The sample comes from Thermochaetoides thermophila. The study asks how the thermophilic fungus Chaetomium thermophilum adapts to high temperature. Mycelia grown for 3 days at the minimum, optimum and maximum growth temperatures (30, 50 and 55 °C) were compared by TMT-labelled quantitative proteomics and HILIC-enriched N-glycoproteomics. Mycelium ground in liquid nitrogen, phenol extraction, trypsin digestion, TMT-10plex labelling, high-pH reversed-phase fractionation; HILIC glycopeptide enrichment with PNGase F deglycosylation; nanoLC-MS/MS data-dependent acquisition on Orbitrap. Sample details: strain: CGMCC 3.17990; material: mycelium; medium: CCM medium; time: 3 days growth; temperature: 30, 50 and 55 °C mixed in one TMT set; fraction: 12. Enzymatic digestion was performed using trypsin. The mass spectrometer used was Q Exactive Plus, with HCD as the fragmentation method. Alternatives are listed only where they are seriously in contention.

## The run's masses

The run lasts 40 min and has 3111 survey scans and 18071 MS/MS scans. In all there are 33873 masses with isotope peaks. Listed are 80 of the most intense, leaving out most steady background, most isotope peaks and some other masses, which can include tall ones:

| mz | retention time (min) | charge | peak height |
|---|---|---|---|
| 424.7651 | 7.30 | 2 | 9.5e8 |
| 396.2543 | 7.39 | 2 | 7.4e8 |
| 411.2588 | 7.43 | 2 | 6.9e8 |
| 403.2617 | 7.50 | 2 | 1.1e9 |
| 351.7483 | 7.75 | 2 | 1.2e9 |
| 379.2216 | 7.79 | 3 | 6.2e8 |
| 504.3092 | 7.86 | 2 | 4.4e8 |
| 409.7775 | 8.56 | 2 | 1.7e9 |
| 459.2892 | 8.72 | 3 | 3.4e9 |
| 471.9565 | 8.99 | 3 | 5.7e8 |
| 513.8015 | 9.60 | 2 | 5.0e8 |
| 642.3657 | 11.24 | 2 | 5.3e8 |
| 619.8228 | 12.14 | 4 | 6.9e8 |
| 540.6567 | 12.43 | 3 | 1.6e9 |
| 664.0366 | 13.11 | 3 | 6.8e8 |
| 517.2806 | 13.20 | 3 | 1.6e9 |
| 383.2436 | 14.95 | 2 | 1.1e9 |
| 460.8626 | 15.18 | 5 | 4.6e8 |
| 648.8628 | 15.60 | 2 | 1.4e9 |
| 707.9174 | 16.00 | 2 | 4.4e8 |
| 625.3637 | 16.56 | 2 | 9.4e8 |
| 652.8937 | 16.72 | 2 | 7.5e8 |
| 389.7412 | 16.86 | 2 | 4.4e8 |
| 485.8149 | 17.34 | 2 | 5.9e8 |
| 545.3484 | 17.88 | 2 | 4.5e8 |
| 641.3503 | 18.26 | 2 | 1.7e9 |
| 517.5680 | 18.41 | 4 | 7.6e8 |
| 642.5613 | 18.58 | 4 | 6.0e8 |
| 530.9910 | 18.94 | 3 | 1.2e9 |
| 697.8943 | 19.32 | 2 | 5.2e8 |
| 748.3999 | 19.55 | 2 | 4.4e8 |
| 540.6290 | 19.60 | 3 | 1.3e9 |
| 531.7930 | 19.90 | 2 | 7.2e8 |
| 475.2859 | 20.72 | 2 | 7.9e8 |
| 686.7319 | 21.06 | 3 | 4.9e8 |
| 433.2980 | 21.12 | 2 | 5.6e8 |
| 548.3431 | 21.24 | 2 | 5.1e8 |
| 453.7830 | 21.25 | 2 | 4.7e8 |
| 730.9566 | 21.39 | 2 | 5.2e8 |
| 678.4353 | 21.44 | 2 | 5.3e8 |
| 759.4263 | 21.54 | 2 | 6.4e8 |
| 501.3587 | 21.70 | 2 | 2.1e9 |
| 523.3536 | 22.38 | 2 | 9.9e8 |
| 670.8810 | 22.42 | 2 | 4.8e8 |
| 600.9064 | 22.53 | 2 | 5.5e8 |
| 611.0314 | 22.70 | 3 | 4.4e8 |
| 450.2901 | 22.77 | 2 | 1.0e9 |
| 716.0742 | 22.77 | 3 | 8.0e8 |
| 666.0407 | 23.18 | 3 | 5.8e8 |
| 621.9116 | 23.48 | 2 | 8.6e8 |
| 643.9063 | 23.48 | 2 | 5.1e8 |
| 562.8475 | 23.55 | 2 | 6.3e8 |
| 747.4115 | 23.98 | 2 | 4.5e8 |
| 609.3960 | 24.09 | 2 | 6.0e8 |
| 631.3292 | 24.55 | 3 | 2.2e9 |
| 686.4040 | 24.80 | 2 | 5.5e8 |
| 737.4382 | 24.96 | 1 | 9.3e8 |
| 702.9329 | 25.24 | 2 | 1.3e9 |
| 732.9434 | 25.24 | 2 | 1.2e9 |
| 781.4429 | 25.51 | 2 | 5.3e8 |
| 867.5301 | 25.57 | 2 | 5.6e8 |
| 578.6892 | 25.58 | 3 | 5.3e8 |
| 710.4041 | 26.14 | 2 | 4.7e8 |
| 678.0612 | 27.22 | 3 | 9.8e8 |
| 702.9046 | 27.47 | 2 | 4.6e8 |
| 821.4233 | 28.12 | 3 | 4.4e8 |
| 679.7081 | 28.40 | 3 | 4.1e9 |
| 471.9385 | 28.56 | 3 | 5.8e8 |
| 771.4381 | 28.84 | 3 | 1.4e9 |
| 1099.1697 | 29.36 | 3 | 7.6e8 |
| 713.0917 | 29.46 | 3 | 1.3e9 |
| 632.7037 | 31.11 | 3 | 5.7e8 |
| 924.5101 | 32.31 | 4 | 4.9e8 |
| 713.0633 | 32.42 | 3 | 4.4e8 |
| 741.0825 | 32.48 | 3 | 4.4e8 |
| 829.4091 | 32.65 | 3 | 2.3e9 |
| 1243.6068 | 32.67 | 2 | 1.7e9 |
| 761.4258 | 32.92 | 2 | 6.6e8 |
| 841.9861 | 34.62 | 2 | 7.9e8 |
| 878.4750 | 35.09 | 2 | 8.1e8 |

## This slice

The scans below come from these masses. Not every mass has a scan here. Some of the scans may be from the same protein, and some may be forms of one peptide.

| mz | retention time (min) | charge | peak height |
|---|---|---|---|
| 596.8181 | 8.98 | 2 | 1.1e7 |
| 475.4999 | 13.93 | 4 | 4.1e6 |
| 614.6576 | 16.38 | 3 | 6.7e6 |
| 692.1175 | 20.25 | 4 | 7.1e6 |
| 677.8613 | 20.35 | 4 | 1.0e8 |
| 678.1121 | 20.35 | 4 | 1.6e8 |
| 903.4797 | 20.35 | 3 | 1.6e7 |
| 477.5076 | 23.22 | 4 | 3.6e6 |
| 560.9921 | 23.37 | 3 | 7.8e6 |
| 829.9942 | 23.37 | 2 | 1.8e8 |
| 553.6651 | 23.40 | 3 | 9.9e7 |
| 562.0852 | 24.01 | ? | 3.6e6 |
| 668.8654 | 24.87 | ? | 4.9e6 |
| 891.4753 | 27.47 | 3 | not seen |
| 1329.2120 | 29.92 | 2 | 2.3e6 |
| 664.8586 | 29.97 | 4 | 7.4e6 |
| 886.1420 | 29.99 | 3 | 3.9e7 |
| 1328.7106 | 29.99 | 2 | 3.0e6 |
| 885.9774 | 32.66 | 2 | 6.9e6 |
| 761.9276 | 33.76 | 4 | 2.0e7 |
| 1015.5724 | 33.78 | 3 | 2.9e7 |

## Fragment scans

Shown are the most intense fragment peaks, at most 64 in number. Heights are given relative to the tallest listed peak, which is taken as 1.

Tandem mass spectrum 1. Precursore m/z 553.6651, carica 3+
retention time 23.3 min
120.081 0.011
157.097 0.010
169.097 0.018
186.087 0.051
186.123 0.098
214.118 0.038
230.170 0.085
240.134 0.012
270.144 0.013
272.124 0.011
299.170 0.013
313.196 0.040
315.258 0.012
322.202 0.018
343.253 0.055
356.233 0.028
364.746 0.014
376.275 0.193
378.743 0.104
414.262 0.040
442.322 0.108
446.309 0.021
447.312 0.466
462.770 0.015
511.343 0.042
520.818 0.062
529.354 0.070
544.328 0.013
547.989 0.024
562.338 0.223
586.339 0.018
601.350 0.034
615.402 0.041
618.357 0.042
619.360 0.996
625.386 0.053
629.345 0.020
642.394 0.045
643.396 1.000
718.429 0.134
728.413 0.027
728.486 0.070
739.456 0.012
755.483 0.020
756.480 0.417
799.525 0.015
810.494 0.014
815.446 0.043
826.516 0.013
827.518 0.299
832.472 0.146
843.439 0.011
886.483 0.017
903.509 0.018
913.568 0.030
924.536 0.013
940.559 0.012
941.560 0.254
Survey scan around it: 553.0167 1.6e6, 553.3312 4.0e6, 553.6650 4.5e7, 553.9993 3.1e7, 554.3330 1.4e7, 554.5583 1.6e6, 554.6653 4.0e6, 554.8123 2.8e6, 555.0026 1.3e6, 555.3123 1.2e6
Annotation:
m/z 157.10: VG internal
m/z 186.09: AN internal
m/z 186.12: NV-CO internal
m/z 214.12: NV internal
m/z 230.17: tag ion
m/z 272.12: VGD internal
m/z 299.17: NLA internal
m/z 315.26: a1
m/z 343.25: b1
m/z 376.28: y1
m/z 442.32: b2
m/z 447.31: y2
m/z 511.34: b3-H2O
m/z 529.35: b3
m/z 544.33: y3-H2O
m/z 547.99: prec-NH3^3
m/z 562.34: y3
m/z 601.35: y4-H2O
m/z 615.40: a4
m/z 619.36: y4
m/z 625.39: b4-H2O
m/z 643.40: b4
m/z 718.43: y5
m/z 728.49: a5
m/z 739.46: b5-NH3
m/z 756.48: b5
m/z 799.53: a6
m/z 810.49: b6-NH3
m/z 815.45: y6-NH3
m/z 827.52: b6
m/z 832.47: y6
m/z 886.48: y7-NH3
m/z 903.51: y7
m/z 913.57: a7
m/z 924.54: b7-NH3
m/z 941.56: b7
Putative IDs:
- [TMT6plex]-LVSNLANVGDAK[TMT6plex]: near certain, 99%

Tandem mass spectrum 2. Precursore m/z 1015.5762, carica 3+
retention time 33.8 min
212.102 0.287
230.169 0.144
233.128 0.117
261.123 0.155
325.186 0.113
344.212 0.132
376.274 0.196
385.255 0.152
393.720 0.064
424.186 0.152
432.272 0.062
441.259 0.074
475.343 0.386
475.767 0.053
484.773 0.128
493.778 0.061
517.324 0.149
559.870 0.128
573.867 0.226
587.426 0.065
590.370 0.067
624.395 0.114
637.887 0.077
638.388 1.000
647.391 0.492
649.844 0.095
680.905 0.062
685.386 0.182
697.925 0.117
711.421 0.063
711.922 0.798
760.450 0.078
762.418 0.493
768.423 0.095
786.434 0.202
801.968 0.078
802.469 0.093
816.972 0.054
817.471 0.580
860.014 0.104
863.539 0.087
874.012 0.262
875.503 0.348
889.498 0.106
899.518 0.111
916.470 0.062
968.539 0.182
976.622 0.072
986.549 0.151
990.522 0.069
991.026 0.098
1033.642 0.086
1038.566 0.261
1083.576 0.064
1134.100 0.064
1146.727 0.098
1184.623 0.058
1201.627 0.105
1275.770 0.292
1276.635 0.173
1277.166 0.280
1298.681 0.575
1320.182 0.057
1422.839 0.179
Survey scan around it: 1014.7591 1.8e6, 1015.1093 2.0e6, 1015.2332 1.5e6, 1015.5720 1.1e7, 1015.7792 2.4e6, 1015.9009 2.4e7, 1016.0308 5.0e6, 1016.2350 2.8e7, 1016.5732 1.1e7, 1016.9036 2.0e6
Annotation:
m/z 212.10: PN internal
m/z 230.17: tag ion
m/z 233.13: PY-CO internal
m/z 261.12: PY internal
m/z 325.19: PNL internal
m/z 376.27: y1
m/z 424.19: PYY internal
m/z 432.27: b3^2
m/z 475.34: y2
m/z 517.32: b5^2
m/z 573.87: b6^2
m/z 587.43: b1
m/z 590.37: y3
m/z 638.39: b7^2
m/z 647.39: y4
m/z 649.84: y9^2
m/z 711.92: b8^2
m/z 760.45: b9^2
m/z 762.42: y5
m/z 817.47: b10^2
m/z 863.54: b3
m/z 874.01: b11^2
m/z 875.50: y6
m/z 976.62: b4
m/z 1033.64: b5
m/z 1038.57: y7
m/z 1146.73: b6
m/z 1201.63: y8
m/z 1275.77: b7
m/z 1277.17: b18-NH3^2
m/z 1298.68: y9
m/z 1422.84: b8
Putative IDs:
- [TMT6plex]-K[TMT6plex]FELGLEFPNLPYYIDGDVK[TMT6plex]: very likely, 90%

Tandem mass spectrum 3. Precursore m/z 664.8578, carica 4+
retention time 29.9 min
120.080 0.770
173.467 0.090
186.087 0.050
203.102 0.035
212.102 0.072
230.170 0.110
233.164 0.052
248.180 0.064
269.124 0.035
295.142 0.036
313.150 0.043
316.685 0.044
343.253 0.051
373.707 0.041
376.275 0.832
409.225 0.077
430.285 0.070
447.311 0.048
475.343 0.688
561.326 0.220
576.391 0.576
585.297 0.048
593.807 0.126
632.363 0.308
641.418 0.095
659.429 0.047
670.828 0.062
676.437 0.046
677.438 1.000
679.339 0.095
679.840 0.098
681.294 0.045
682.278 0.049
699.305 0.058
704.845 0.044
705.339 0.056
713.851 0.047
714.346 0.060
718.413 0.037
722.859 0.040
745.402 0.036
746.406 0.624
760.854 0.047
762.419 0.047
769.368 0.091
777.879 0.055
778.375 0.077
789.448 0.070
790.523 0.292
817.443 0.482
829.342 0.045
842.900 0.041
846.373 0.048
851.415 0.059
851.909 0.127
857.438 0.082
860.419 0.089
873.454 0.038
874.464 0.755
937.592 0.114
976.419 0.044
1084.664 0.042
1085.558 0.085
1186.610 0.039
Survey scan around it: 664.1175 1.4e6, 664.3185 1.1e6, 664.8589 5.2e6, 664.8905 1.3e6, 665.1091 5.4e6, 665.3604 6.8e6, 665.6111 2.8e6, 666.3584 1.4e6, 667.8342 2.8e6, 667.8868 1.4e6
Annotation:
m/z 120.08: immonium F
m/z 186.09: AN internal
m/z 203.10: TT internal
m/z 212.10: PN internal
m/z 230.17: tag ion
m/z 269.12: GPN internal
m/z 295.14: FF internal
m/z 313.15: PNT internal
m/z 343.25: b1
m/z 376.28: y1
m/z 430.29: b2
m/z 475.34: y2
m/z 561.33: b3
m/z 576.39: y3
m/z 632.36: b4
m/z 659.43: y4-H2O
m/z 677.44: y4
m/z 718.41: a5
m/z 746.41: b5
m/z 789.45: a6
m/z 790.52: y5
m/z 817.44: b6
m/z 857.44: b7-NH3
m/z 874.46: b7
m/z 937.59: y6
m/z 1084.66: y7
m/z 1085.56: b9
m/z 1186.61: b10
Putative IDs:
- [TMT6plex]-LSMANAGPNTNGSQFFITTVK[TMT6plex]: near certain, 99%

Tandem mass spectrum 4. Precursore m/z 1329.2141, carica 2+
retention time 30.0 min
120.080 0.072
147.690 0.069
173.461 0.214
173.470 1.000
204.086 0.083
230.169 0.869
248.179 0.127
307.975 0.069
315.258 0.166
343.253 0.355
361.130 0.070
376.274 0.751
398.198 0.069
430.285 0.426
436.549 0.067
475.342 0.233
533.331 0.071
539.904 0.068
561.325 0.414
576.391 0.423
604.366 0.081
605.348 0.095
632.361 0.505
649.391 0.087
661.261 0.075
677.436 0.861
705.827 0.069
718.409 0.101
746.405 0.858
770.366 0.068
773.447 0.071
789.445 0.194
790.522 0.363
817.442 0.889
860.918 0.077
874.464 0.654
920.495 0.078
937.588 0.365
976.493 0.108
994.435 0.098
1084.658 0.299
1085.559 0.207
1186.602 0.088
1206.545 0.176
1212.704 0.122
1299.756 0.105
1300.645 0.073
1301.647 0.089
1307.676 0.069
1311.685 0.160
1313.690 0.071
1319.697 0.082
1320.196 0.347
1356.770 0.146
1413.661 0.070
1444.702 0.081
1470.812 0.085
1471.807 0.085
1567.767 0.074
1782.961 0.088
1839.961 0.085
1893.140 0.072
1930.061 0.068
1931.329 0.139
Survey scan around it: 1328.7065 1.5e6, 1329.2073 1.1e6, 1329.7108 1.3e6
Annotation:
m/z 120.08: immonium F
m/z 230.17: tag ion
m/z 315.26: a1
m/z 343.25: b1
m/z 376.27: y1
m/z 430.29: b2
m/z 475.34: y2
m/z 533.33: a3
m/z 561.33: b3
m/z 576.39: y3
m/z 604.37: a4
m/z 632.36: b4
m/z 677.44: y4
m/z 718.41: a5
m/z 746.41: b5
m/z 789.45: a6
m/z 790.52: y5
m/z 817.44: b6
m/z 874.46: b7
m/z 920.50: y15^2
m/z 937.59: y6
m/z 1084.66: y7
m/z 1085.56: b9
m/z 1186.60: b10
m/z 1299.76: y9
m/z 1300.65: b11
m/z 1301.65: b11 13C
m/z 1319.70: prec-H2O^2
m/z 1320.20: prec-NH3^2
m/z 1356.77: y10
m/z 1444.70: b13
m/z 1470.81: y11
m/z 1471.81: y11 13C
m/z 1782.96: y14
m/z 1839.96: y15
Putative IDs:
- [TMT6plex]-LSMANAGPNTNGSQFFITTVK[TMT6plex] with an M+1 precursor: near certain, 99%

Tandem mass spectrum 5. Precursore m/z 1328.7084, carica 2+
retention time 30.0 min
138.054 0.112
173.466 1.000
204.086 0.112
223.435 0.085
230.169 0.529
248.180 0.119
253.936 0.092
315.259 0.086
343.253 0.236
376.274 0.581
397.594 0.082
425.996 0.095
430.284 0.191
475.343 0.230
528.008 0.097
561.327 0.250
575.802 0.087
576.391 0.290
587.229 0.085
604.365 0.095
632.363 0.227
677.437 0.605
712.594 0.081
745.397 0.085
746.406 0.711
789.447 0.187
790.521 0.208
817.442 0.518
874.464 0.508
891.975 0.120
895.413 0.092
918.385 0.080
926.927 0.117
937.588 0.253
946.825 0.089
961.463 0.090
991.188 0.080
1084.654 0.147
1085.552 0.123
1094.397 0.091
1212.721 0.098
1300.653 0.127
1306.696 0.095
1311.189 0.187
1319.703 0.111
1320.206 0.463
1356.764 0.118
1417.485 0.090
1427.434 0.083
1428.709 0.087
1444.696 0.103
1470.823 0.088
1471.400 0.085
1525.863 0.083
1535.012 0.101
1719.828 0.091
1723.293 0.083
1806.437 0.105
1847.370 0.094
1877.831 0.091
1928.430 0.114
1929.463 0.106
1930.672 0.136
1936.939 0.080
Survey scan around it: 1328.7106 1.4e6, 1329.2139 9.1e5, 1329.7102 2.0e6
The same neutral mass as scan 3, at another charge and at about the same time. Recurring here: scan 3's b9, y1, y2, y3, y4, y5, y6 and y7.
Annotation:
m/z 230.17: tag ion
m/z 315.26: a1
m/z 343.25: b1
m/z 376.27: y1
m/z 430.28: b2
m/z 475.34: y2
m/z 561.33: b3
m/z 576.39: y3
m/z 604.37: a4
m/z 632.36: b4
m/z 677.44: y4
m/z 746.41: b5
m/z 789.45: a6
m/z 790.52: y5
m/z 817.44: b6
m/z 874.46: b7
m/z 891.98: y14^2
m/z 937.59: y6
m/z 1084.65: y7
m/z 1085.55: b9
m/z 1212.72: y8
m/z 1300.65: b11
m/z 1319.70: prec-H2O^2
m/z 1320.21: prec-NH3^2
m/z 1356.76: y10
m/z 1444.70: b13
m/z 1470.82: y11
m/z 1719.83: b15
Putative IDs:
- [TMT6plex]-LSMANAGPNTNGSQFFITTVK[TMT6plex]: near certain, 99%

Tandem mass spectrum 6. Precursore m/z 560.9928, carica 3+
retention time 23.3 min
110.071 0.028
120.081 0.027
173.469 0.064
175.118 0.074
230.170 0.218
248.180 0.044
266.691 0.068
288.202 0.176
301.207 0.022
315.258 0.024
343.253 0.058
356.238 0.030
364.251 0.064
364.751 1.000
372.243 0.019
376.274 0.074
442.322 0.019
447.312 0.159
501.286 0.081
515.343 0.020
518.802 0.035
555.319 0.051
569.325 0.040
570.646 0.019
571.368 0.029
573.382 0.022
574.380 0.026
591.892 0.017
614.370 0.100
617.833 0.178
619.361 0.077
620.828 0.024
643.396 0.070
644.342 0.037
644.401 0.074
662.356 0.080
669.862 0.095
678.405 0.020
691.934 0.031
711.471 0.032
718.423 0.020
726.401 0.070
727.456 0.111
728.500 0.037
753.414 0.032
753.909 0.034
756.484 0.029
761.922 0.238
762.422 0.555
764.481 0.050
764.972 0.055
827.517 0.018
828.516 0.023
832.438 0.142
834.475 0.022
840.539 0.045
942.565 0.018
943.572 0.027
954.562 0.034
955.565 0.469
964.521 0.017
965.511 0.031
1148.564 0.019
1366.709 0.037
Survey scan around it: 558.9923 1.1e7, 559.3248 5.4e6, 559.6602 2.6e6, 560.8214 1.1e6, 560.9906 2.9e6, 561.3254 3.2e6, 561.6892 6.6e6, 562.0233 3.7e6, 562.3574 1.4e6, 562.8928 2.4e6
Annotation: no assignments
Putative IDs: unassigned

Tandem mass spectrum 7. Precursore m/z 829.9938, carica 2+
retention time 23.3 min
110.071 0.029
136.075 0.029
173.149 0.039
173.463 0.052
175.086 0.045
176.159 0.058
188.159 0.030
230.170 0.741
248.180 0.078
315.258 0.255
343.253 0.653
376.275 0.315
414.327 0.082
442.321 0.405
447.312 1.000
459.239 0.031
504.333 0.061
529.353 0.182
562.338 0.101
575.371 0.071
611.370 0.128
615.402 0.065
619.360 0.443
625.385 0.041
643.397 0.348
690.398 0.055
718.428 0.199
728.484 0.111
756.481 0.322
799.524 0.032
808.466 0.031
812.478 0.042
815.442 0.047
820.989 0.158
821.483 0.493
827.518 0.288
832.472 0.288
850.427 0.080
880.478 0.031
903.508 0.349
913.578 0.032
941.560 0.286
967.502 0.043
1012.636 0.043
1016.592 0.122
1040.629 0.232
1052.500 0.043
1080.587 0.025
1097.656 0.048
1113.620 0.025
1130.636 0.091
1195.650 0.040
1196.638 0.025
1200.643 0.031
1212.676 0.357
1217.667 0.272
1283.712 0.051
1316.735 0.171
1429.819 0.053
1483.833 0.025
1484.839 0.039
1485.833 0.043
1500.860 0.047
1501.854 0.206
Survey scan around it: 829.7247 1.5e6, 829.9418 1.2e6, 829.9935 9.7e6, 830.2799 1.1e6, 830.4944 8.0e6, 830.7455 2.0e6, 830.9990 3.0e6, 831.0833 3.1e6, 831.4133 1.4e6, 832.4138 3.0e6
Same neutral mass as scan 1, in a different charge state and at about the same time. The peaks in common include that scan's b7, y1, y2, y3, y4, y5, y6 and y7.
Annotation:
m/z 230.17: tag ion
m/z 315.26: a1
m/z 343.25: b1
m/z 376.28: y1
m/z 414.33: a2
m/z 442.32: b2
m/z 447.31: y2
m/z 529.35: b3
m/z 562.34: y3
m/z 615.40: a4
m/z 619.36: y4
m/z 625.39: b4-H2O
m/z 643.40: b4
m/z 718.43: y5
m/z 728.48: a5
m/z 756.48: b5
m/z 799.52: a6
m/z 815.44: y6-NH3
m/z 820.99: prec-H2O^2
m/z 821.48: prec-NH3^2
m/z 827.52: b6
m/z 832.47: y6
m/z 903.51: y7
m/z 941.56: b7
m/z 1012.64: a8
m/z 1016.59: y8
m/z 1040.63: b8
m/z 1097.66: b9
m/z 1130.64: y9
m/z 1195.65: b10-NH3
m/z 1200.64: y10-NH3
m/z 1212.68: b10
m/z 1217.67: y10
m/z 1283.71: b11
m/z 1316.74: y11
Putative IDs:
- [TMT6plex]-LVSNLANVGDAK[TMT6plex]: near certain, 99%

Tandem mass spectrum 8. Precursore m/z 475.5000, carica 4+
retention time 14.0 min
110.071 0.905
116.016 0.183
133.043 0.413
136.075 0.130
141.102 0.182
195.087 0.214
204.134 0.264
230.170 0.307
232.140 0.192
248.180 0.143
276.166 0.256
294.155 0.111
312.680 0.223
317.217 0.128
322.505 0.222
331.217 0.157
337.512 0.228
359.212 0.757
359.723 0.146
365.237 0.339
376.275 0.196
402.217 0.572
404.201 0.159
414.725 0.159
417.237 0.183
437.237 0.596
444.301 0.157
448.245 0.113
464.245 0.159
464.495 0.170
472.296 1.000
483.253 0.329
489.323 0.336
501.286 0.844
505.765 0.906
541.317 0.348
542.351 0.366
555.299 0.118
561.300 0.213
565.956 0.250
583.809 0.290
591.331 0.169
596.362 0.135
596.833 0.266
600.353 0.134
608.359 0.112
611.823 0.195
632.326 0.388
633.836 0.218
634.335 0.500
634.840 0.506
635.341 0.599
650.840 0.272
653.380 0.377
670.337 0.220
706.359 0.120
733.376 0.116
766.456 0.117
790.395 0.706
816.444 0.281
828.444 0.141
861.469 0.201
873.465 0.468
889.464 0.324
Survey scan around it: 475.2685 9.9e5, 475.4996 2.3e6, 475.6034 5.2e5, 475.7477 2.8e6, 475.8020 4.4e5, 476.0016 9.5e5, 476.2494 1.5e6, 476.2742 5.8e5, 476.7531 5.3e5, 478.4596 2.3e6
Annotation: no assignments
Putative IDs: none found

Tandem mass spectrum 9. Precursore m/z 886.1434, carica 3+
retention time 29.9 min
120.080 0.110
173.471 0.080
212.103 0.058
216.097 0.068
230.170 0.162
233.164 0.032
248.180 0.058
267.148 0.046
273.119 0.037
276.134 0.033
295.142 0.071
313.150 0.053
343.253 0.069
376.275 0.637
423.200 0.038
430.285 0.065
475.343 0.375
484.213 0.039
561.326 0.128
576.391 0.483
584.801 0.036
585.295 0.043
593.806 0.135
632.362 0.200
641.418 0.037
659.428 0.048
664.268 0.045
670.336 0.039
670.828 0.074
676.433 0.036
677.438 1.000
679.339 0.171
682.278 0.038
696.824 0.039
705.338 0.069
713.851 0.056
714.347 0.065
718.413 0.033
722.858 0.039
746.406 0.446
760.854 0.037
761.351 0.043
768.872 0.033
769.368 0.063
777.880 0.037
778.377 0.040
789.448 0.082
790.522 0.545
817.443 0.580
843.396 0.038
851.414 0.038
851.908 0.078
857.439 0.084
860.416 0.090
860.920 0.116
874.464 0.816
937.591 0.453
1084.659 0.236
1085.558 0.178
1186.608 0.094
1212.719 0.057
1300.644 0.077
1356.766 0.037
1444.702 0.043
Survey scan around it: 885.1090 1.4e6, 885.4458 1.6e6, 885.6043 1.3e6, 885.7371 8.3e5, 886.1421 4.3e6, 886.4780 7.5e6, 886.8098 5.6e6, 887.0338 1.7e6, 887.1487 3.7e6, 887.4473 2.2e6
The same neutral mass as scan 5, in a different charge state and at about the same time. Shared peaks include scan 5's y2, y3, y4, y5, y6, y7, y8 and y10.
Annotation:
m/z 120.08: immonium F
m/z 212.10: PN internal
m/z 216.10: NT internal
m/z 230.17: tag ion
m/z 267.15: FF-CO internal
m/z 273.12: TNG internal
m/z 276.13: QF internal
m/z 295.14: FF internal
m/z 313.15: PNT internal
m/z 343.25: b1
m/z 376.28: y1
m/z 423.20: QFF internal
m/z 430.29: b2
m/z 475.34: y2
m/z 484.21: PNTNG internal
m/z 561.33: b3
m/z 576.39: y3
m/z 632.36: b4
m/z 659.43: y4-H2O
m/z 677.44: y4
m/z 718.41: a5
m/z 746.41: b5
m/z 789.45: a6
m/z 790.52: y5
m/z 817.44: b6
m/z 857.44: b7-NH3
m/z 874.46: b7
m/z 937.59: y6
m/z 1084.66: y7
m/z 1085.56: b9
m/z 1186.61: b10
m/z 1212.72: y8
m/z 1300.64: b11
m/z 1356.77: y10
m/z 1444.70: b13
Putative IDs:
- [TMT6plex]-LSMANAGPNTNGSQFFITTVK[TMT6plex]: near certain, 99%

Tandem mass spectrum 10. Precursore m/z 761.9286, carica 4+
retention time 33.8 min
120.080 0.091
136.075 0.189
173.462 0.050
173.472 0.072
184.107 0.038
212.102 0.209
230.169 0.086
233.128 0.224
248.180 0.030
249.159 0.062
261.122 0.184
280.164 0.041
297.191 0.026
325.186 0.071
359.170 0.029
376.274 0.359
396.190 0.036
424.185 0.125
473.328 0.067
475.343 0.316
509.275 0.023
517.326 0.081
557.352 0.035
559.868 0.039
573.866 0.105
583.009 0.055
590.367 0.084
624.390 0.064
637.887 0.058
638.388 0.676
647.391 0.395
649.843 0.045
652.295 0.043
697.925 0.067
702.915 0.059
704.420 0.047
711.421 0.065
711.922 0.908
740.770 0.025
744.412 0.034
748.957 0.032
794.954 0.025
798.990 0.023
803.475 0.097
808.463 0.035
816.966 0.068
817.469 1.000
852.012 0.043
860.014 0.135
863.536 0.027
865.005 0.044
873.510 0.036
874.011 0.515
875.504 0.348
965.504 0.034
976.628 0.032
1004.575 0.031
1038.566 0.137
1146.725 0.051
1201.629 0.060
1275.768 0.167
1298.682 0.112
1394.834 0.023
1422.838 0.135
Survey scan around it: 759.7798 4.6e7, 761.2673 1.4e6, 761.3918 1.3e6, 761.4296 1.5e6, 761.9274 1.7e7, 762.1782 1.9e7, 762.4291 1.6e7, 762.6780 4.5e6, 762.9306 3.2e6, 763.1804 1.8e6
Same neutral mass as scan 2, at another charge and at about the same time. The peaks in common include scan 2's y2, y3, y4, y6, y7, y8, y9 and y9^2.
Annotation:
m/z 120.08: immonium F
m/z 136.08: immonium Y
m/z 184.11: PN-CO internal
m/z 212.10: PN internal
m/z 230.17: tag ion
m/z 233.13: PY-CO internal
m/z 261.12: PY internal
m/z 325.19: PNL internal
m/z 359.17: FPN internal
m/z 376.27: y1
m/z 424.19: PYY internal
m/z 475.34: y2
m/z 517.33: b5^2
m/z 573.87: b6^2
m/z 590.37: y3
m/z 638.39: b7^2
m/z 647.39: y4
m/z 649.84: y9^2
m/z 652.30: PYYID internal
m/z 702.92: b8-H2O^2
m/z 711.92: b8^2
m/z 744.41: y5-H2O
m/z 808.46: b10-H2O^2
m/z 817.47: b10^2
m/z 863.54: b3
m/z 865.01: b11-H2O^2
m/z 874.01: b11^2
m/z 875.50: y6
m/z 976.63: b4
m/z 1038.57: y7
m/z 1146.73: b6
m/z 1201.63: y8
m/z 1275.77: b7
m/z 1298.68: y9
m/z 1394.83: a8
m/z 1422.84: b8
Putative IDs:
- [TMT6plex]-K[TMT6plex]FELGLEFPNLPYYIDGDVK[TMT6plex]: near certain, 99%

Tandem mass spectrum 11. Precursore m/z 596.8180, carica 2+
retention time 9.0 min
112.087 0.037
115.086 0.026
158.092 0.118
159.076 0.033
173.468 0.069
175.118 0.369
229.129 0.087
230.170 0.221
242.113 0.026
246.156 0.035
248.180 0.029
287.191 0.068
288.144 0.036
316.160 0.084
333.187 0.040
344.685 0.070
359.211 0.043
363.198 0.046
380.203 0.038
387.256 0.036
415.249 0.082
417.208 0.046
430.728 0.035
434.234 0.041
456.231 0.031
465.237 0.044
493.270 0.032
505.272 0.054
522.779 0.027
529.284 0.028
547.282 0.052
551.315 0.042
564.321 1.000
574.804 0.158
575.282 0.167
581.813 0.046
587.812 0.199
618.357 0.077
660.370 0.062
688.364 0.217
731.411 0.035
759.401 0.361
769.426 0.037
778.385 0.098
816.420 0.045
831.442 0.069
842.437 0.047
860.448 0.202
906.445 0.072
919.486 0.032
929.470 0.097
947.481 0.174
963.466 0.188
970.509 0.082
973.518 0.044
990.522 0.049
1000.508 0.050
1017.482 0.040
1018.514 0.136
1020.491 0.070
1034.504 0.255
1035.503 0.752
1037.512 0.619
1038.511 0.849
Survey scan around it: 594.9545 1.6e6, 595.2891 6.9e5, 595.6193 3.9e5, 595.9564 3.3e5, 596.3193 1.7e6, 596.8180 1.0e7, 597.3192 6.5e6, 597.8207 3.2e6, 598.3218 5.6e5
Annotation:
m/z 112.09: immonium R-NH3
m/z 158.09: y1-NH3
m/z 175.12: y1
m/z 229.13: y2-NH3
m/z 230.17: tag ion
m/z 246.16: y2
m/z 287.19: b1
m/z 316.16: y3-NH3
m/z 333.19: y3
m/z 387.26: a2
m/z 415.25: b2
m/z 417.21: y4-NH3
m/z 434.23: y4
m/z 505.27: y5
m/z 547.28: a3
m/z 575.28: b3
m/z 587.81: prec-H2O^2
m/z 618.36: y6
m/z 660.37: a4
m/z 688.36: b4
m/z 731.41: a5
m/z 759.40: b5
m/z 778.39: y7
m/z 842.44: b6-H2O
m/z 860.45: b6
m/z 906.45: y8
m/z 919.49: a7
m/z 929.47: b7-H2O
m/z 947.48: b7
m/z 990.52: a8
m/z 1000.51: b8-H2O
m/z 1018.51: b8
Putative IDs:
- [TMT6plex]-GQC[Carbamidomethyl]LATSAR: near certain, 99%

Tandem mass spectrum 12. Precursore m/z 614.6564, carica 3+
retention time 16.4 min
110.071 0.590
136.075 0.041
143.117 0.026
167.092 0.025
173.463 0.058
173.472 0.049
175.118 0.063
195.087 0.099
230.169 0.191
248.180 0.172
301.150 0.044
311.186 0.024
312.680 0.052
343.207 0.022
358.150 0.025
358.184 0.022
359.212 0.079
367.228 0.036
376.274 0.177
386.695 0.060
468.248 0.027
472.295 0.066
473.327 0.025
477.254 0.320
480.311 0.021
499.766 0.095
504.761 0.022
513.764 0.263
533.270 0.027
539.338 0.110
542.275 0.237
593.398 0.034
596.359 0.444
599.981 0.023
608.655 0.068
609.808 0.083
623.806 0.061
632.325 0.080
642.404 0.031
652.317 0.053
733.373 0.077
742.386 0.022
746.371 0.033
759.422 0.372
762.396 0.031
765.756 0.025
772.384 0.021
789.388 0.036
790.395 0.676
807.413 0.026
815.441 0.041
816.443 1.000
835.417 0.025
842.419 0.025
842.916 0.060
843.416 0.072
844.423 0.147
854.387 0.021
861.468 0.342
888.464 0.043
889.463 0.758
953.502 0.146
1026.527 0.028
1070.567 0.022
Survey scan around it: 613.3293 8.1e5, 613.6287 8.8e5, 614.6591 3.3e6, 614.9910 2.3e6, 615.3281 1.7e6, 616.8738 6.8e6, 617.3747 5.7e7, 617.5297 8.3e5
Annotation:
m/z 110.07: immonium H
m/z 136.08: immonium Y
m/z 167.09: HG-CO internal
m/z 195.09: HG internal
m/z 230.17: tag ion
m/z 358.15: HGY internal
m/z 359.21: b1
m/z 376.27: y1
m/z 472.30: b2
m/z 477.25: y6^2
m/z 504.76: b7-H2O^2
m/z 513.76: b7^2
m/z 533.27: b8-H2O^2
m/z 539.34: y2
m/z 542.28: b8^2
m/z 596.36: y3
m/z 608.66: prec-H2O^3
m/z 623.81: b9^2
m/z 632.33: b3
m/z 652.32: b10^2
m/z 733.37: b4
m/z 742.39: y11^2
m/z 759.42: y4
m/z 762.40: a5
m/z 772.38: b5-H2O
m/z 790.40: b5
m/z 816.44: y5
m/z 861.47: a6
m/z 889.46: b6
m/z 953.50: y6
m/z 1026.53: b7
Putative IDs:
- [TMT6plex]-ELC[Carbamidomethyl]TGVHGYGYK[TMT6plex]: near certain, 99%

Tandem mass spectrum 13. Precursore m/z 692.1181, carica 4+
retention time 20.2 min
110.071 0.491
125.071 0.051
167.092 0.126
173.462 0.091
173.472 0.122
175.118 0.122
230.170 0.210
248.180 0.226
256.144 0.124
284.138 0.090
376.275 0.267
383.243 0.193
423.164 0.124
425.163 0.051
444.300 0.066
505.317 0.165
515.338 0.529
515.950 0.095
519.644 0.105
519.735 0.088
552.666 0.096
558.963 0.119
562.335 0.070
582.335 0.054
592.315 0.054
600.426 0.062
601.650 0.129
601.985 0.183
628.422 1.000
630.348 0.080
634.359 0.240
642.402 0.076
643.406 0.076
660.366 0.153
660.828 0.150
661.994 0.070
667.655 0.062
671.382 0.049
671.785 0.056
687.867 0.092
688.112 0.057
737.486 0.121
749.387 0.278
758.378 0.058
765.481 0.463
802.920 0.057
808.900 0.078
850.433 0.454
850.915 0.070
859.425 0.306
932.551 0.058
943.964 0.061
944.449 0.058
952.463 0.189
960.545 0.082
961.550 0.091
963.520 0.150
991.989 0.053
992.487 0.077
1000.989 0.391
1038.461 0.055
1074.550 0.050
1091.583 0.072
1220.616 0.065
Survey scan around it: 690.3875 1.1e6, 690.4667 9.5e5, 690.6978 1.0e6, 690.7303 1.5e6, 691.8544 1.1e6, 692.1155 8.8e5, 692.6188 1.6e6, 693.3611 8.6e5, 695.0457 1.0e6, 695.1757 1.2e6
Annotation:
m/z 110.07: immonium H
m/z 230.17: tag ion
m/z 256.14: PW-CO internal
m/z 284.14: PW internal
m/z 376.28: y1
m/z 383.24: b5^2
m/z 444.30: b2
m/z 505.32: y2
m/z 515.34: b3
m/z 515.95: b11^3
m/z 558.96: b12^3
m/z 600.43: a4
m/z 601.65: b13^3
m/z 601.99: b13^3 13C
m/z 628.42: b4
m/z 634.36: y3
m/z 687.87: prec-NH3^4
m/z 688.11: prec-NH3^4 13C
m/z 737.49: a5
m/z 749.39: y4
m/z 758.38: y10^2
m/z 765.48: b5
m/z 808.90: y11^2
m/z 850.43: y5
m/z 850.92: y12-NH3^2
m/z 859.43: y12^2
m/z 952.46: y13^2
m/z 963.52: y6
m/z 991.99: y14-H2O^2
m/z 992.49: y14-H2O^2 13C
m/z 1000.99: y14^2
m/z 1074.55: y7-NH3
m/z 1091.58: y7
m/z 1220.62: y8
Putative IDs:
- [TMT6plex]-TLAIHPWTTTH[Carbamidomethyl]EQLTDEEK[TMT6plex]: likely, 70%

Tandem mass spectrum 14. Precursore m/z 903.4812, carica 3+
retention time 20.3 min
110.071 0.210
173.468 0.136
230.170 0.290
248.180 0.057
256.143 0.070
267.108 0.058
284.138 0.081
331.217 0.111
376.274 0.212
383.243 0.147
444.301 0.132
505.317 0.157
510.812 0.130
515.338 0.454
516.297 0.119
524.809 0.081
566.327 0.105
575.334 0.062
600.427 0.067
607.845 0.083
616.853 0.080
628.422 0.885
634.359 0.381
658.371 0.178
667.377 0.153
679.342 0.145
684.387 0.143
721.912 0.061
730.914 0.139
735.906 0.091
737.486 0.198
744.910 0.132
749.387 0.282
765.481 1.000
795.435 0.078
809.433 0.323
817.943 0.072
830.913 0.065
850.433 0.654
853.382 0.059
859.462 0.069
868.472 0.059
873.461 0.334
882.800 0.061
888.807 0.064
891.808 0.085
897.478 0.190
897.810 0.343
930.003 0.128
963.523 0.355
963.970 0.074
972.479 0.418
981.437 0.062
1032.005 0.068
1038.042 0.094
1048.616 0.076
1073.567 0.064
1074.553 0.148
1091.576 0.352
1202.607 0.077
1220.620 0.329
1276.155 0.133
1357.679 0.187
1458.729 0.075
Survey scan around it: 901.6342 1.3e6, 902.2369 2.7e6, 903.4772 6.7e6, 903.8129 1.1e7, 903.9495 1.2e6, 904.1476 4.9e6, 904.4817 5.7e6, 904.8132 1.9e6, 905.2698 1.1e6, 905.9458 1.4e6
Annotation:
m/z 110.07: immonium H
m/z 230.17: tag ion
m/z 256.14: PW-CO internal
m/z 267.11: HE internal
m/z 284.14: PW internal
m/z 331.22: b1
m/z 376.27: y1
m/z 383.24: b5^2
m/z 444.30: b2
m/z 505.32: y2
m/z 515.34: b3
m/z 524.81: b7^2
m/z 566.33: b8-H2O^2
m/z 575.33: b8^2
m/z 600.43: a4
m/z 616.85: b9-H2O^2
m/z 628.42: b4
m/z 634.36: y3
m/z 667.38: b10-H2O^2
m/z 679.34: y9^2
m/z 735.91: b11-H2O^2
m/z 737.49: a5
m/z 744.91: b11^2
m/z 749.39: y4
m/z 765.48: b5
m/z 809.43: b12^2
m/z 830.91: y12^2
m/z 850.43: y5
m/z 873.46: b13^2
m/z 897.48: prec-H2O^3
m/z 897.81: prec-NH3^3
m/z 930.00: b14^2
m/z 963.52: y6
m/z 963.97: y14-NH3^2
m/z 972.48: y14^2
m/z 1032.01: y15-H2O^2
m/z 1038.04: b16^2
m/z 1048.62: b7
m/z 1073.57: y7-H2O
m/z 1074.55: y7-NH3
m/z 1091.58: y7
m/z 1202.61: y8-H2O
m/z 1220.62: y8
m/z 1357.68: y9
m/z 1458.73: y10
Putative IDs:
- [TMT6plex]-TLAIHPWTTTHEQLTDEEK[TMT6plex]: near certain, 99%

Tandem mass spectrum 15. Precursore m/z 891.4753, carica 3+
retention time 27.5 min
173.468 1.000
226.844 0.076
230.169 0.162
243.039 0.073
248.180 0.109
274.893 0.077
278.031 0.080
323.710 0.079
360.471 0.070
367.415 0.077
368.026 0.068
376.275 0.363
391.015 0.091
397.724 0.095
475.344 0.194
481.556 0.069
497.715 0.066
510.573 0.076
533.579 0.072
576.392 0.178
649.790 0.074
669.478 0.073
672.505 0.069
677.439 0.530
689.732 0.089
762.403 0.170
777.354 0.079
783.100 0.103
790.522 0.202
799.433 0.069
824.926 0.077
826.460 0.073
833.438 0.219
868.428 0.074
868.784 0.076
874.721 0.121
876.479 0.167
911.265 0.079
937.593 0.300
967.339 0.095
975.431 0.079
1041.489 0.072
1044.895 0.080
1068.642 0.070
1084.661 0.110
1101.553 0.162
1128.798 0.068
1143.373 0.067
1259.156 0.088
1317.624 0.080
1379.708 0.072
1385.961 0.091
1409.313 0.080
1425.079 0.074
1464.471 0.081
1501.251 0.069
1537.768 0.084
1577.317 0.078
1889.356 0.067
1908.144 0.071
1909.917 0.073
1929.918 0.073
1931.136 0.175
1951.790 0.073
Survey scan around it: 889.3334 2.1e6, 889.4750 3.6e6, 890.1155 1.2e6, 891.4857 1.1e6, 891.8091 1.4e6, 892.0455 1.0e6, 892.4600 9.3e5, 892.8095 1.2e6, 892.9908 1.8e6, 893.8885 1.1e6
Relative to scan 9, this peptide measures about 16.00 Da heavier. Recurring here: that scan's y1, y2, y3, y4, y5, y6 and y7. Moved by the same mass: that scan's b5 to 762.40, b6 to 833.44, b9 to 1101.55.
Annotation:
m/z 230.17: tag ion
m/z 376.28: y1
m/z 475.34: y2
m/z 576.39: y3
m/z 677.44: y4
m/z 762.40: b5
m/z 790.52: y5
m/z 826.46: b7-CH4SO
m/z 833.44: b6
m/z 937.59: y6
m/z 1084.66: y7
m/z 1101.55: b9
Putative IDs:
- [TMT6plex]-LSM[Oxidation]ANAGPNTNGSQFFITTVK[TMT6plex]: near certain, 99%

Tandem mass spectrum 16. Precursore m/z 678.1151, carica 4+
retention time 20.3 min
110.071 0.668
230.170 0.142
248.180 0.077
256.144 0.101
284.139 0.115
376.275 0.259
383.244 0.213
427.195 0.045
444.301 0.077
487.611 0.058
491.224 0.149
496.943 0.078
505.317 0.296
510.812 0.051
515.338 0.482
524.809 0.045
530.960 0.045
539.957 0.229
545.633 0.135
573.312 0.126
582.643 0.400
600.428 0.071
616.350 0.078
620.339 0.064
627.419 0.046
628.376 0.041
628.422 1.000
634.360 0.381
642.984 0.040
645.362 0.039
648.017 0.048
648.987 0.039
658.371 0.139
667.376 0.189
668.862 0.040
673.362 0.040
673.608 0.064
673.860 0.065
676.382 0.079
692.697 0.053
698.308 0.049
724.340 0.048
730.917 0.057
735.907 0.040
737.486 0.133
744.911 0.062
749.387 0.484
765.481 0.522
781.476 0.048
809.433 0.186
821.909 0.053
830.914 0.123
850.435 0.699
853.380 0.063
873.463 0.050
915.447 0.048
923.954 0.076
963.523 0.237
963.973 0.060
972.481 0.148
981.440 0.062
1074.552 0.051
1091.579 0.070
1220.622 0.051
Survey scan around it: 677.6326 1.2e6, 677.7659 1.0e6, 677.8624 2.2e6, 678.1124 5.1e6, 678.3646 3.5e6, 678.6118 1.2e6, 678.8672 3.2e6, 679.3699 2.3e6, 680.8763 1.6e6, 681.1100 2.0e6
Annotation:
m/z 110.07: immonium H
m/z 230.17: tag ion
m/z 256.14: PW-CO internal
m/z 284.14: PW internal
m/z 376.28: y1
m/z 383.24: b5^2
m/z 444.30: b2
m/z 496.94: b11^3
m/z 505.32: y2
m/z 515.34: b3
m/z 524.81: b7^2
m/z 539.96: b12^3
m/z 582.64: b13^3
m/z 600.43: a4
m/z 616.35: y3-H2O
m/z 620.34: b14^3
m/z 628.42: b4
m/z 634.36: y3
m/z 667.38: b10-H2O^2
m/z 673.36: prec-H2O^4
m/z 673.61: prec-NH3^4
m/z 673.86: prec-NH3^4 13C
m/z 676.38: b10^2
m/z 724.34: PWTTTH internal
m/z 735.91: b11-H2O^2
m/z 737.49: a5
m/z 744.91: b11^2
m/z 749.39: y4
m/z 765.48: b5
m/z 809.43: b12^2
m/z 821.91: y12-H2O^2
m/z 830.91: y12^2
m/z 850.44: y5
m/z 873.46: b13^2
m/z 915.45: y13-NH3^2
m/z 923.95: y13^2
m/z 963.52: y6
m/z 963.97: y14-NH3^2
m/z 972.48: y14^2
m/z 1074.55: y7-NH3
m/z 1091.58: y7
m/z 1220.62: y8
Putative IDs:
- [TMT6plex]-TLAIHPWTTTHEQLTDEEK[TMT6plex] with an M+1 precursor: near certain, 99%

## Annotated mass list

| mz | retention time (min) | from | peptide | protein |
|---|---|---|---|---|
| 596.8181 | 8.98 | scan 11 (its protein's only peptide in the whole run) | [TMT6plex]-GQC[Carbamidomethyl]LATSAR | Polyadenylation factor subunit 2 (G0SHB8) (rests on one peptide) |
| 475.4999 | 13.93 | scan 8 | unknown | - |
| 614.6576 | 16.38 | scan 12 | [TMT6plex]-ELC[Carbamidomethyl]TGVHGYGYK[TMT6plex] | Peptidyl-prolyl cis-trans isomerase (G0SBZ8) |
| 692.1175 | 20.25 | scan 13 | [TMT6plex]-TLAIHPWTTTH[Carbamidomethyl]EQLTDEEK[TMT6plex] (uncertain) | O-acetylhomoserine aminocarboxypropyltransferase (G0S034), if the peptide is right |
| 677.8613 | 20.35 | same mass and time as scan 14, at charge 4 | [TMT6plex]-TLAIHPWTTTHEQLTDEEK[TMT6plex] | O-acetylhomoserine aminocarboxypropyltransferase (G0S034) |
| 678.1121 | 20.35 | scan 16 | [TMT6plex]-TLAIHPWTTTHEQLTDEEK[TMT6plex] with an M+1 precursor | O-acetylhomoserine aminocarboxypropyltransferase (G0S034) |
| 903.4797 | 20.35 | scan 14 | [TMT6plex]-TLAIHPWTTTHEQLTDEEK[TMT6plex] | O-acetylhomoserine aminocarboxypropyltransferase (G0S034) |
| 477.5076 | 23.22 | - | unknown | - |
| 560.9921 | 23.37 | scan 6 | unknown | - |
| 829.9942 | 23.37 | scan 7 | [TMT6plex]-LVSNLANVGDAK[TMT6plex] | O-acetylhomoserine aminocarboxypropyltransferase (G0S034) |
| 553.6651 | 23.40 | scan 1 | [TMT6plex]-LVSNLANVGDAK[TMT6plex] | O-acetylhomoserine aminocarboxypropyltransferase (G0S034) |
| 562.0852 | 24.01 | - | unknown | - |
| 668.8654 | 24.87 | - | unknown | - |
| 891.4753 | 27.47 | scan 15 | [TMT6plex]-LSM[Oxidation]ANAGPNTNGSQFFITTVK[TMT6plex] | Peptidyl-prolyl cis-trans isomerase (G0SBZ8) |
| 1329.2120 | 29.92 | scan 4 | [TMT6plex]-LSMANAGPNTNGSQFFITTVK[TMT6plex] with an M+1 precursor | Peptidyl-prolyl cis-trans isomerase (G0SBZ8) |
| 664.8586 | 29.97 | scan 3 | [TMT6plex]-LSMANAGPNTNGSQFFITTVK[TMT6plex] | Peptidyl-prolyl cis-trans isomerase (G0SBZ8) |
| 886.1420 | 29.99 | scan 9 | [TMT6plex]-LSMANAGPNTNGSQFFITTVK[TMT6plex] | Peptidyl-prolyl cis-trans isomerase (G0SBZ8) |
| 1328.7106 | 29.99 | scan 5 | [TMT6plex]-LSMANAGPNTNGSQFFITTVK[TMT6plex] | Peptidyl-prolyl cis-trans isomerase (G0SBZ8) |
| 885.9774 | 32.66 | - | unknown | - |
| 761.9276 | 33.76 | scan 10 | [TMT6plex]-K[TMT6plex]FELGLEFPNLPYYIDGDVK[TMT6plex] | Glutathione S-transferase class-mu 26 kDa isozyme (P08515) |
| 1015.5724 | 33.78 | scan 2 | [TMT6plex]-K[TMT6plex]FELGLEFPNLPYYIDGDVK[TMT6plex] | Glutathione S-transferase class-mu 26 kDa isozyme (P08515) |

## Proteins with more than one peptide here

- Scans 1, 7, 14 and 16: 2 peptides of O-acetylhomoserine aminocarboxypropyltransferase (CTHT_0008580, G0S034, Chaetomium thermophilum). These scans cover residues 366-396 of its 439 residues. Scan 13 may belong here too.
- Scans 3, 4, 5, 9, 12 and 15: 2 peptides of Peptidyl-prolyl cis-trans isomerase (CTHT_0055370, G0SBZ8, Chaetomium thermophilum). These scans cover residues 99-110 and 159-179 of its 230 residues.